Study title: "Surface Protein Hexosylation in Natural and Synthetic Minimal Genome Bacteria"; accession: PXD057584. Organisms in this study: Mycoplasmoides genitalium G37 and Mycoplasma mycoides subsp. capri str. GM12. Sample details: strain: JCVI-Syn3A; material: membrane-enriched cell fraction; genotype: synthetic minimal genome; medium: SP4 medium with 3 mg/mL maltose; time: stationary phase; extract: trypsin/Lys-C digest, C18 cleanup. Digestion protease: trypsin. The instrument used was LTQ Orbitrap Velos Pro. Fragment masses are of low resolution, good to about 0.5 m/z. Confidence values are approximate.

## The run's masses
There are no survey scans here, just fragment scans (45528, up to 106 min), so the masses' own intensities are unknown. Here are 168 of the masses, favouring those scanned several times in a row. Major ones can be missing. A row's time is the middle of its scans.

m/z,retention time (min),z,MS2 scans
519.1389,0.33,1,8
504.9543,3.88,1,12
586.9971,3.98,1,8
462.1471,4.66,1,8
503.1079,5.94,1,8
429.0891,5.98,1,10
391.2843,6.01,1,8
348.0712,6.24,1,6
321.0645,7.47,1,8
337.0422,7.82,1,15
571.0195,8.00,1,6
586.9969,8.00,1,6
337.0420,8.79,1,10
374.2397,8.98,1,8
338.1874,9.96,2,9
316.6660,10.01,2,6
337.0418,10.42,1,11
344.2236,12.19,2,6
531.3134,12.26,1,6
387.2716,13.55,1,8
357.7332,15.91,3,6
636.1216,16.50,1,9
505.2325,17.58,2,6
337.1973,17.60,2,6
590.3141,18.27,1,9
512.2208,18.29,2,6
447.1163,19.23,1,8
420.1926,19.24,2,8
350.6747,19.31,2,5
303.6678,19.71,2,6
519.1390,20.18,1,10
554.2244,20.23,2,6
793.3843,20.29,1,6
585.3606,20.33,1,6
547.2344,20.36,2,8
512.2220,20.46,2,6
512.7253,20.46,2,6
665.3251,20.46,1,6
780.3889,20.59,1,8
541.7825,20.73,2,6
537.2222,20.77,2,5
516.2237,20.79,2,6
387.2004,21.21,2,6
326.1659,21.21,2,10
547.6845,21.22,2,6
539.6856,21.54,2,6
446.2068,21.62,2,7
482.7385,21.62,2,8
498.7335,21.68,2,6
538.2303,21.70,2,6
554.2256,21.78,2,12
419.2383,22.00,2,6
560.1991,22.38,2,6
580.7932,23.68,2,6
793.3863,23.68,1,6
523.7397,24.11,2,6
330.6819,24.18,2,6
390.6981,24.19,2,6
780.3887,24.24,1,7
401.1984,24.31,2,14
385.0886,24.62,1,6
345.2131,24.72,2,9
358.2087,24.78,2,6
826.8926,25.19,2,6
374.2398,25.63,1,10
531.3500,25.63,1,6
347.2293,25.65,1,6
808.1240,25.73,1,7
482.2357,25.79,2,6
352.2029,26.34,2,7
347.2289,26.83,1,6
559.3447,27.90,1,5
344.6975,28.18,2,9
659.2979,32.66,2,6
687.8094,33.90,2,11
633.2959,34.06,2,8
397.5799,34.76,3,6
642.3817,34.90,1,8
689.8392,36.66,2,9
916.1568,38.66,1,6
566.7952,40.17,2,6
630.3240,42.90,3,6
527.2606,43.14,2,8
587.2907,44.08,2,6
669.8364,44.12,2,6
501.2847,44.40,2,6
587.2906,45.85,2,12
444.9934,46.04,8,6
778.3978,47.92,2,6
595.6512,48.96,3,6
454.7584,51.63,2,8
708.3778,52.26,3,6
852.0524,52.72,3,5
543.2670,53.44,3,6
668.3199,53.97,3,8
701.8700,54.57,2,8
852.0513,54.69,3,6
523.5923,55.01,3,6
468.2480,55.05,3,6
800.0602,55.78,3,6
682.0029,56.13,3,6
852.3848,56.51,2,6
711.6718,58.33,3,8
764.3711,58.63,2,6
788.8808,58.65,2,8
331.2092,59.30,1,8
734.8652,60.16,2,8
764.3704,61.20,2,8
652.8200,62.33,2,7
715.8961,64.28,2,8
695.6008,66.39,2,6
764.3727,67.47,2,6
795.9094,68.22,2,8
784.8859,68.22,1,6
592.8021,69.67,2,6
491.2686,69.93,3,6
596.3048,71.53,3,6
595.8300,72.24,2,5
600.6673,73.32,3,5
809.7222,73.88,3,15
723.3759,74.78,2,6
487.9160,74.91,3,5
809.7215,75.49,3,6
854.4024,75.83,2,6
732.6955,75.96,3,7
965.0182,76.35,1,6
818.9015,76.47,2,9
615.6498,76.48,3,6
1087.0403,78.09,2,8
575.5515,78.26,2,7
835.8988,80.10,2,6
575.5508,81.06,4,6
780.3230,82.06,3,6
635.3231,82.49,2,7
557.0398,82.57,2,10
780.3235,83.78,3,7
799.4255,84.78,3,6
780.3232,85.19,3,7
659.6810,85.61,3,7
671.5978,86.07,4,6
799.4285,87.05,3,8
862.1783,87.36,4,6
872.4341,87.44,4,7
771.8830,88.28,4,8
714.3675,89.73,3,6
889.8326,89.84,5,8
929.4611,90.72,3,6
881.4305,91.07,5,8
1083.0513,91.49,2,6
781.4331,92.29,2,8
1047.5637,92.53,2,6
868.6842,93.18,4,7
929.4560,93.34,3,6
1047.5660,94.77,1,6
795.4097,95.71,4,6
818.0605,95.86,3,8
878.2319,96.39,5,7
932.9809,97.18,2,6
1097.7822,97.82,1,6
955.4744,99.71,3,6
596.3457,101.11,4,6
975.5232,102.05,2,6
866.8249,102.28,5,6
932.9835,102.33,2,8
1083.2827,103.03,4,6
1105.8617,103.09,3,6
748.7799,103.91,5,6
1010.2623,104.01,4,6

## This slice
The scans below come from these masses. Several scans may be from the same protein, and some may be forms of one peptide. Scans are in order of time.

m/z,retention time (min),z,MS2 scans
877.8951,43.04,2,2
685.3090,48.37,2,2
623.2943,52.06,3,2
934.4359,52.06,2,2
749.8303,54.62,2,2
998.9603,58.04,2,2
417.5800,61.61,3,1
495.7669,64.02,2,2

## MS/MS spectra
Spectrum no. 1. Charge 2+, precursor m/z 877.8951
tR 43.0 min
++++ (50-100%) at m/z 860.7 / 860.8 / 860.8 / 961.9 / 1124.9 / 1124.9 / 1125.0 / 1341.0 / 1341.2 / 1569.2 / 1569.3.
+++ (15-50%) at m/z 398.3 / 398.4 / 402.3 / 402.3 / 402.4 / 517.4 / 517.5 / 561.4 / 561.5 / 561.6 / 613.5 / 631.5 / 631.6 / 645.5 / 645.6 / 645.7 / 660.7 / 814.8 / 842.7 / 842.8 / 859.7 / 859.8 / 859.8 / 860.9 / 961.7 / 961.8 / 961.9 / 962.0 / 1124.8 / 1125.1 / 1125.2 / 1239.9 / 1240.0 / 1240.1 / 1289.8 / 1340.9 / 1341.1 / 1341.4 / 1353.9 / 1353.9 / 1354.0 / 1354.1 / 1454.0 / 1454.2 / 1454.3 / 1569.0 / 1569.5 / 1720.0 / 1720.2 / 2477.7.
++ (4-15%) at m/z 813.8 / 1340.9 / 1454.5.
Peptide call: ADDITDYSNDKDGVAR
Posterior probability: 0.90
From: HAD hydrolase, IIB family protein (TS59_0073, A0AAE2JT41, Mycoplasma mycoides)
Assignments: 402.3 [y4] | 517.4 [y5] | 613.5 [b6-H2O] | 631.5 [b6] | 645.6 [y6] | 842.7 [y15(2+)] | 961.9 [y9] | 1125.0 [y10] | 1240.0 [y11] | 1341.0 [y12] | 1354.0 [b12] | 1454.0 [y13] | 1569.2 [y14]

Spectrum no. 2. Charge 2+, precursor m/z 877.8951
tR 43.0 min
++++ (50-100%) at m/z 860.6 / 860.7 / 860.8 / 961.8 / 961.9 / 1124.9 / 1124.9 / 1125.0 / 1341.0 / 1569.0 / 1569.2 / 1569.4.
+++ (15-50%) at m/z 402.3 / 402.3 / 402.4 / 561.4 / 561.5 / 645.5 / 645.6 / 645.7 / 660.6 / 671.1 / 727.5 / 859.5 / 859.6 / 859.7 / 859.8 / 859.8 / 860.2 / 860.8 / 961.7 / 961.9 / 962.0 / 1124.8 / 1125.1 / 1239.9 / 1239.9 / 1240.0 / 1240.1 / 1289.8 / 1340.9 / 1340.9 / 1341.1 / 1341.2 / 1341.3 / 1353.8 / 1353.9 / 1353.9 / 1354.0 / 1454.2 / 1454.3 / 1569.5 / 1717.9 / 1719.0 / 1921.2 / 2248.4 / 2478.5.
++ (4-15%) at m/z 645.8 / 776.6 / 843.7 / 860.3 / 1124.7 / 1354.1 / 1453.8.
Same precursor as scan 1 and at about the same time. Recurring here: that scan's y4, y6, y9, y10, y11, y12, y13 and y14.
Peptide call: ADDITDYSNDKDGVAR
Posterior probability: 0.90
From: HAD hydrolase, IIB family protein (TS59_0073, A0AAE2JT41, Mycoplasma mycoides)
Assignments: 402.3 [y4] | 645.6 [y6] | 671.1 [y12(2+)] | 727.5 [y13(2+)] | 776.6 [b7-H2O] | 961.9 [y9] | 1124.9 [y10] | 1239.9 [y11] | 1341.0 [y12] | 1353.9 [b12] | 1453.8 [y13] | 1569.2 [y14]

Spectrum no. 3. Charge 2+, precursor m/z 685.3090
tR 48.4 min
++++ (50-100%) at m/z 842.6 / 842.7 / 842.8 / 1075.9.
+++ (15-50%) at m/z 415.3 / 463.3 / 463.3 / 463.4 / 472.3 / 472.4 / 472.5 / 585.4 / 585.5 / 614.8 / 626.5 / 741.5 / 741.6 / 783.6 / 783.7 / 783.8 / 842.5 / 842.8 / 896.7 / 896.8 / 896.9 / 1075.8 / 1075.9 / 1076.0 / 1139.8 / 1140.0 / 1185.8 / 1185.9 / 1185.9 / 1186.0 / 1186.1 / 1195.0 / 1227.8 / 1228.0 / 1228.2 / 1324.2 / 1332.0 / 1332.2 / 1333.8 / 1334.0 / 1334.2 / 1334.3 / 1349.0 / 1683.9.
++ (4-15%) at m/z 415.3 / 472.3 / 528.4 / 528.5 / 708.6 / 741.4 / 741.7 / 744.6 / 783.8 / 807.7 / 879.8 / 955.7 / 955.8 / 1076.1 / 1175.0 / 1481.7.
Peptide call: IADDITDYSNDK
Posterior probability: 0.80
From: HAD hydrolase, IIB family protein (TS59_0073, A0AAE2JT41, Mycoplasma mycoides), if the peptide is right
Assignments: 415.3 [b4] | 463.3 [y4] | 528.4 [b5] | 626.5 [y5] | 741.6 [y6] | 744.6 [b7] | 842.7 [y7] | 955.7 [y8] | 1185.9 [y10]

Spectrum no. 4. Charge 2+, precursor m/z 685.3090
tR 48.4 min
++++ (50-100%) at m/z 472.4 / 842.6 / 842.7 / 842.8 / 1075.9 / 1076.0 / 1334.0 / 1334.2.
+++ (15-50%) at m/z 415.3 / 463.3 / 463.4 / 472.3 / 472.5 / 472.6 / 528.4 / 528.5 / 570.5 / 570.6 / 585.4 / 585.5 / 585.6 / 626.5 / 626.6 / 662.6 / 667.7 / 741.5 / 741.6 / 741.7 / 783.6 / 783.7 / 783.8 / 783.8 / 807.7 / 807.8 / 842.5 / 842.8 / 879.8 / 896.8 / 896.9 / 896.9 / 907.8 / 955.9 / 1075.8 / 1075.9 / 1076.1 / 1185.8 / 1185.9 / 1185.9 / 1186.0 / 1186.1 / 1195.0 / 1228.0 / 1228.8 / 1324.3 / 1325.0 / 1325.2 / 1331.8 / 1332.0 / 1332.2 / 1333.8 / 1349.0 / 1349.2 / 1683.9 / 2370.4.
Peptide call: IADDITDYSNDK
Posterior probability: 0.80
From: HAD hydrolase, IIB family protein (TS59_0073, A0AAE2JT41, Mycoplasma mycoides), if the peptide is right
Assignments: 415.3 [b4] | 463.3 [y4] | 528.4 [b5] | 626.5 [y5] | 741.6 [y6] | 842.7 [y7] | 879.8 [a8] | 907.8 [b8] | 955.9 [y8] | 1185.9 [y10]

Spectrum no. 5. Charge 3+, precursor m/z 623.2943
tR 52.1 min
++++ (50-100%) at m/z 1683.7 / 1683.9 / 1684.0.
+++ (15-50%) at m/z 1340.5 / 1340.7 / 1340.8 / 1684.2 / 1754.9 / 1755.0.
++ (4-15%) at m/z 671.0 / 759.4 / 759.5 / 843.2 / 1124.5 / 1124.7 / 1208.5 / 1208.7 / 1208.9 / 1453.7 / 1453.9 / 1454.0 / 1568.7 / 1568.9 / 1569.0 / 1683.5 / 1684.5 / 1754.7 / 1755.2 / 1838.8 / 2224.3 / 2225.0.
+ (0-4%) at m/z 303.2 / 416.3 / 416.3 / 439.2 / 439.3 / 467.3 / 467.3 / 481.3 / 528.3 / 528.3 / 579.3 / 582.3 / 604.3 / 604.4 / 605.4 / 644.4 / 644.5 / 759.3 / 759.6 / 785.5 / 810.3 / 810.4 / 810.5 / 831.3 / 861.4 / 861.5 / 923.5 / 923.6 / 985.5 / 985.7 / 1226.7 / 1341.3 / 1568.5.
Peptide call: IADDITDYSNDKDGVAR
Posterior probability: 0.35
From: HAD hydrolase, IIB family protein (TS59_0073, A0AAE2JT41, Mycoplasma mycoides), if the peptide is right
Assignments: 528.3 [b5] | 671.0 [y12(2+)] | 1124.5 [y10] | 1340.7 [y12] | 1453.9 [y13] | 1568.9 [y14] | 1683.9 [y15] | 1754.9 [y16]

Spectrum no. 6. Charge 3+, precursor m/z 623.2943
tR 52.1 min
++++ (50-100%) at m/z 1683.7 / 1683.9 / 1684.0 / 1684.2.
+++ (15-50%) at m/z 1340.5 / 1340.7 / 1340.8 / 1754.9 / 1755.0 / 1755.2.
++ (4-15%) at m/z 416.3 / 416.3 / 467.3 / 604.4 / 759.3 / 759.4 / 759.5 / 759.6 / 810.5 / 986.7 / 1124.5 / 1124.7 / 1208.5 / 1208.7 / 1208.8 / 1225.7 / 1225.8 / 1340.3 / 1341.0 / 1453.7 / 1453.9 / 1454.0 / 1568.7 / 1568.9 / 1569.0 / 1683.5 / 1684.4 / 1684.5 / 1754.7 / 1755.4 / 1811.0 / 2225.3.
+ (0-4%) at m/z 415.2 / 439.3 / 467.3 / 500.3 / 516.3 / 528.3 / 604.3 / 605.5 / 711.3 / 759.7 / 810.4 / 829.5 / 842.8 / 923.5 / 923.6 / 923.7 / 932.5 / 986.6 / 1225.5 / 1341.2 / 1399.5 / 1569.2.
Peptide call: unknown

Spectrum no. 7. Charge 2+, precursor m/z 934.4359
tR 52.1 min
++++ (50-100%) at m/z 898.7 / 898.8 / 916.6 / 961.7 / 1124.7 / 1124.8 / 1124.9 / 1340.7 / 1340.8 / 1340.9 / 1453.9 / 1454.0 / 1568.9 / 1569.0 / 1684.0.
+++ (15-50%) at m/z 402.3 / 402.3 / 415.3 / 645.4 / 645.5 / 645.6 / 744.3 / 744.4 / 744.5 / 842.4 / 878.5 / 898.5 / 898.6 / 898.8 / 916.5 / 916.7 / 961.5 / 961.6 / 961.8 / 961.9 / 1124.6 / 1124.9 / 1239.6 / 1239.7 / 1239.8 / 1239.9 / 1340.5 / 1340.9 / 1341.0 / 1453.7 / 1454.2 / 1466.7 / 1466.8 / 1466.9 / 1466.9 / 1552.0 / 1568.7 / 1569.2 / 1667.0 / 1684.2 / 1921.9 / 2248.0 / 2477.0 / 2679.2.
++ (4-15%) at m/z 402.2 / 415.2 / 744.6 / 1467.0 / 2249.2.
Compared with scan 1, this peptide measures about 113.08 Da heavier. Shared peaks include scan 1's y6, y9, y10, y11, y12, y13, y14 and y15(2+). Shifted by that mass: that scan's b6 to 744.4 (b7 here), b12 to 1466.9 (b13 here).
Peptide call: IADDITDYSNDKDGVAR
Posterior probability: 0.90
From: HAD hydrolase, IIB family protein (TS59_0073, A0AAE2JT41, Mycoplasma mycoides)
Assignments: 402.3 [y4] | 415.3 [b4] | 645.5 [y6] | 744.4 [b7] | 842.4 [y15(2+)] | 961.7 [y9] | 1124.8 [y10] | 1239.8 [y11] | 1340.9 [y12] | 1453.9 [y13] | 1466.9 [b13] | 1552.0 [y14-NH3] | 1569.0 [y14] | 1667.0 [y15-NH3] | 1684.0 [y15]

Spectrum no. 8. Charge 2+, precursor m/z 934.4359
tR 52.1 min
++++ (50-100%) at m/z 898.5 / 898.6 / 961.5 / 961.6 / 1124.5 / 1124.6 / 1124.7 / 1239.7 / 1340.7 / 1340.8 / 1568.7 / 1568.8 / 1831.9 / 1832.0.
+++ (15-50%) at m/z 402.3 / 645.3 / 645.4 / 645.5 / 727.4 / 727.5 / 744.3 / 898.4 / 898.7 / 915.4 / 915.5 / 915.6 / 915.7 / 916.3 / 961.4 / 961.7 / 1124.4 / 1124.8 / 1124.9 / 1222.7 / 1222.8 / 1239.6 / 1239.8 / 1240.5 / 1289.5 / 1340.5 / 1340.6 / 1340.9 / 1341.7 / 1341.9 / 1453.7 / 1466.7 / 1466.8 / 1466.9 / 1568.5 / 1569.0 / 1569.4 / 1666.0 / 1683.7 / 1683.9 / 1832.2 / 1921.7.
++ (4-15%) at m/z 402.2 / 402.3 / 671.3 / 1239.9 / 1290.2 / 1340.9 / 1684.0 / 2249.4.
Same precursor as scan 7 and at about the same time. Shared peaks include scan 7's y6, y9, y10, y11, y12, y13, y14 and y15.
Peptide call: IADDITDYSNDKDGVAR
Posterior probability: 0.99
From: HAD hydrolase, IIB family protein (TS59_0073, A0AAE2JT41, Mycoplasma mycoides)
Assignments: 402.3 [y4] | 645.4 [y6] | 671.3 [y12(2+)] | 727.5 [y13(2+)] | 744.3 [b7] | 961.5 [y9] | 1124.6 [y10] | 1222.7 [y11-NH3] | 1239.7 [y11] | 1340.8 [y12] | 1453.7 [y13] | 1466.8 [b13] | 1568.7 [y14] | 1683.9 [y15]

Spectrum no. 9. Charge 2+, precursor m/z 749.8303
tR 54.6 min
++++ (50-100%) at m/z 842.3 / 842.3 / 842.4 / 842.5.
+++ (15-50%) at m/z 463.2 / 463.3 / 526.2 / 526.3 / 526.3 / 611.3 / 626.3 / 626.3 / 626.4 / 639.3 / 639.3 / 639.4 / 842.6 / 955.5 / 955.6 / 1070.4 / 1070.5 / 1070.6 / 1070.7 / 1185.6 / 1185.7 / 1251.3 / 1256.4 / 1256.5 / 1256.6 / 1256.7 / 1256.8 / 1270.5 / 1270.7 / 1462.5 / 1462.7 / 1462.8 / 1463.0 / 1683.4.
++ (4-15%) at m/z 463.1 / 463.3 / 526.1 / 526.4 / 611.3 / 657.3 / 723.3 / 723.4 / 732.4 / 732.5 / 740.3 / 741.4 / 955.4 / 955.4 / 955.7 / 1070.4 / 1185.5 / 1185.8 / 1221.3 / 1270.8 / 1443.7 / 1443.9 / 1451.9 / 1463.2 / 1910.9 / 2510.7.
Peptide call: EIADDITDYSNDK
Posterior probability: 0.99
From: HAD hydrolase, IIB family protein (TS59_0073, A0AAE2JT41, Mycoplasma mycoides)
Assignments: 463.2 [y4] | 526.3 [b5-H2O] | 626.3 [y5] | 639.3 [b6-H2O] | 657.3 [b6] | 723.4 [y6-H2O] | 740.3 [b7-H2O] | 842.4 [y7] | 955.5 [y8] | 1070.5 [y9] | 1185.7 [y10] | 1256.7 [y11]

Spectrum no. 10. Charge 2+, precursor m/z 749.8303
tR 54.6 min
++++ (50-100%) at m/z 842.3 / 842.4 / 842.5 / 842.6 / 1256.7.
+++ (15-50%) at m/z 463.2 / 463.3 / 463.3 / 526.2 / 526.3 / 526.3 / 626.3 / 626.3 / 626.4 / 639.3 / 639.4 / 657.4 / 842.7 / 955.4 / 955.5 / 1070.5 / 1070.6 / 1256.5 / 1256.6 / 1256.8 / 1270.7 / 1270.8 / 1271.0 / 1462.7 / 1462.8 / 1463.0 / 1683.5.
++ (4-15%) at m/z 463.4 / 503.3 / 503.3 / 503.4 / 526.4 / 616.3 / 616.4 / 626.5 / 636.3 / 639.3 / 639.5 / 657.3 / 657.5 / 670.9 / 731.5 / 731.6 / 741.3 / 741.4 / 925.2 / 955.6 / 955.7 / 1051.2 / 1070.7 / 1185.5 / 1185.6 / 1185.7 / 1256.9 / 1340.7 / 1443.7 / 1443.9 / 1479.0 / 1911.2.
The same precursor as scan 9 and at about the same time. The peaks in common include that scan's b6, y4, y5, y7, y8, y9, y10 and y11.
Peptide call: EIADDITDYSNDK
Posterior probability: 0.90
From: HAD hydrolase, IIB family protein (TS59_0073, A0AAE2JT41, Mycoplasma mycoides)
Assignments: 463.3 [y4] | 526.3 [b5-H2O] | 626.3 [y5] | 639.4 [b6-H2O] | 657.4 [b6] | 741.4 [y6] | 842.5 [y7] | 955.5 [y8] | 1070.6 [y9] | 1185.6 [y10] | 1256.7 [y11]

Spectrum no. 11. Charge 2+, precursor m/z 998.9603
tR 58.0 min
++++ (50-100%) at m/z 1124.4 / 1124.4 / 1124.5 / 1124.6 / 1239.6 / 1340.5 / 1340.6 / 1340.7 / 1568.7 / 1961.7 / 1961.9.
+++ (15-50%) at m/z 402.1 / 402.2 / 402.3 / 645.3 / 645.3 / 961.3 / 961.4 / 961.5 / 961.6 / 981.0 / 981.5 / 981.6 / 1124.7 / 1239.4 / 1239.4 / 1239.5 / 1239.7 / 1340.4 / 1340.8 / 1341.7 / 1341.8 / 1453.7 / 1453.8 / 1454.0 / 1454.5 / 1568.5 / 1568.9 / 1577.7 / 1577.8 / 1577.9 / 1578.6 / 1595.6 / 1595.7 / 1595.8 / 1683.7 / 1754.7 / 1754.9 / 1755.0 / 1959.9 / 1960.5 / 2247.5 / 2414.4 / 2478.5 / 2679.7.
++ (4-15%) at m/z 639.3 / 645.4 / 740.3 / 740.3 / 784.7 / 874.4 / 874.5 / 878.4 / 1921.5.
Against scan 7, this peptide measures about 129.05 Da heavier. Recurring here: that scan's y6, y9, y10, y11, y12, y13, y14 and y15. Shifted by that mass: scan 7's b13 to 1595.6 (b14 here).
Peptide call: EIADDITDYSNDKDGVAR
Posterior probability: 0.99
From: HAD hydrolase, IIB family protein (TS59_0073, A0AAE2JT41, Mycoplasma mycoides)
Assignments: 402.2 [y4] | 639.3 [b6-H2O] | 645.3 [y6] | 740.3 [b7-H2O] | 784.7 [y14(2+)] | 874.4 [y8] | 961.4 [y9] | 1124.5 [y10] | 1239.6 [y11] | 1340.6 [y12] | 1453.7 [y13] | 1568.7 [y14] | 1577.7 [b14-H2O] | 1595.6 [b14] | 1683.7 [y15] | 1754.9 [y16]

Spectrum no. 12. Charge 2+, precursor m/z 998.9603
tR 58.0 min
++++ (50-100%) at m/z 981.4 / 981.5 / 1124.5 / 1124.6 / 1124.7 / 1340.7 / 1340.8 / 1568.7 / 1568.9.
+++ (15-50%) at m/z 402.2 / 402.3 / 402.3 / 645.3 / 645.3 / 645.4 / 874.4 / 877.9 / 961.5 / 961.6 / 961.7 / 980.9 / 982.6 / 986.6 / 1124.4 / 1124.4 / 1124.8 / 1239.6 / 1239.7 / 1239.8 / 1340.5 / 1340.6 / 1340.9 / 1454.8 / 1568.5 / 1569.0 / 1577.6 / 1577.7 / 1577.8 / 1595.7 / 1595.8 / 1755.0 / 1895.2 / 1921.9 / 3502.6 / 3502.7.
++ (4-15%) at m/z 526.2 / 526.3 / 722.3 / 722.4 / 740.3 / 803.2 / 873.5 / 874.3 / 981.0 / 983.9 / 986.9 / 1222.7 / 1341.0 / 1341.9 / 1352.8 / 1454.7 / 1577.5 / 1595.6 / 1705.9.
The same precursor as scan 11 and at about the same time. The peaks in common include scan 11's y6, y8, y9, y10, y11, y12, y14 and y16.
Peptide call: EIADDITDYSNDKDGVAR
Posterior probability: 0.99
From: HAD hydrolase, IIB family protein (TS59_0073, A0AAE2JT41, Mycoplasma mycoides)
Assignments: 402.3 [y4] | 526.3 [b5-H2O] | 645.3 [y6] | 740.3 [b7-H2O] | 873.5 [b8] | 874.4 [y8] | 877.9 [y16(2+)] | 961.6 [y9] | 1124.6 [y10] | 1222.7 [y11-NH3] | 1239.7 [y11] | 1340.8 [y12] | 1352.8 [b12] | 1568.7 [y14] | 1577.6 [b14-H2O] | 1595.8 [b14] | 1755.0 [y16]

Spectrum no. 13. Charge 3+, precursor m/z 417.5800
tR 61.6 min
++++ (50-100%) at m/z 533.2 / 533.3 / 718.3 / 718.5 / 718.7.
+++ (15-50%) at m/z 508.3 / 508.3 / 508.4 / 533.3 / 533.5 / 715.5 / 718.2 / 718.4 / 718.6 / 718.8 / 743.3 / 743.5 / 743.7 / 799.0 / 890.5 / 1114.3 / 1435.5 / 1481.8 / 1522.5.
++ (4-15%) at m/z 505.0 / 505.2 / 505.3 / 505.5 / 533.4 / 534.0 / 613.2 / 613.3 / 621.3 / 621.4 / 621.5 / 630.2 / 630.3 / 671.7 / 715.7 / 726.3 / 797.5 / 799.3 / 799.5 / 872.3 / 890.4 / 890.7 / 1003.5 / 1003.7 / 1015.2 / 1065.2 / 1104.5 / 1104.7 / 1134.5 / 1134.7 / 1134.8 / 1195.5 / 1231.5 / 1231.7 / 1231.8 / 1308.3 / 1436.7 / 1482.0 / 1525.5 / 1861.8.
Peptide call: LHQPGPLFITK
Posterior probability: 0.90
From: Putative agmatine deiminase (aguA, Q6MSR8, Mycoplasma mycoides)
Assignments: 508.3 [y4] | 533.3 [b5] | 613.3 [b6-NH3] | 621.4 [y5] | 630.3 [b6] | 718.5 [y6] | 743.3 [b7] | 890.5 [b8] | 1003.7 [b9] | 1104.5 [b10]

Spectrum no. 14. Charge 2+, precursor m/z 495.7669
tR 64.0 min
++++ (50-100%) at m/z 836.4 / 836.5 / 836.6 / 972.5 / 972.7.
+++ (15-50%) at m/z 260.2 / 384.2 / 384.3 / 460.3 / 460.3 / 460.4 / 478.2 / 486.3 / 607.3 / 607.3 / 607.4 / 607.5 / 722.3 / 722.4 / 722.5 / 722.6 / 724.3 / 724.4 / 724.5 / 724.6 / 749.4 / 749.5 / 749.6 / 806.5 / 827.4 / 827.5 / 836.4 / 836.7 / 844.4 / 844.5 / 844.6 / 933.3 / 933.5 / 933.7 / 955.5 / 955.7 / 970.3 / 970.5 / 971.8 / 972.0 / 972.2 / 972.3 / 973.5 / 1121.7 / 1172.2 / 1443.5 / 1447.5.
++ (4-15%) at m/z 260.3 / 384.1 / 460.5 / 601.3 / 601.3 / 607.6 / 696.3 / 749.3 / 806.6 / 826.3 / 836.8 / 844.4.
Peptide call: GPNDFSLLK
Posterior probability: 0.90
From: HAD hydrolase, IIB family protein (TS59_0073, A0AAE2JT41, Mycoplasma mycoides)
Assignments: 260.2 [y2] | 384.2 [b4] | 460.3 [y4] | 601.3 [b6-NH3] | 607.4 [y5] | 722.4 [y6] | 826.3 [b8-H2O] | 827.4 [b8-NH3] | 836.5 [y7] | 844.5 [b8] | 933.5 [y8]

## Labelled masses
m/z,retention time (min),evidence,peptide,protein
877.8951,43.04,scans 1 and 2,ADDITDYSNDKDGVAR,"HAD hydrolase, IIB family protein (A0AAE2JT41)"
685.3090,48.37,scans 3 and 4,IADDITDYSNDK (uncertain),"HAD hydrolase, IIB family protein (A0AAE2JT41), if the peptide is right"
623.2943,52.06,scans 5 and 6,IADDITDYSNDKDGVAR (only a guess),"HAD hydrolase, IIB family protein (A0AAE2JT41), if the peptide is right"
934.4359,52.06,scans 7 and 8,IADDITDYSNDKDGVAR,"HAD hydrolase, IIB family protein (A0AAE2JT41)"
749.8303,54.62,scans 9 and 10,EIADDITDYSNDK,"HAD hydrolase, IIB family protein (A0AAE2JT41)"
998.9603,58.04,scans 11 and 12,EIADDITDYSNDKDGVAR,"HAD hydrolase, IIB family protein (A0AAE2JT41)"
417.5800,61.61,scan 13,LHQPGPLFITK,aguA
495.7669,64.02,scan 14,GPNDFSLLK,"HAD hydrolase, IIB family protein (A0AAE2JT41)"

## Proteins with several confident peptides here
- Scans 1, 2, 7, 8, 9, 10, 11, 12 and 14: 5 peptides of HAD hydrolase, IIB family protein (TS59_0073, A0AAE2JT41, Mycoplasma mycoides). These scans cover residues 228-236 and 253-270 of its 280 residues. Scans 3, 4 and 5 may belong here too.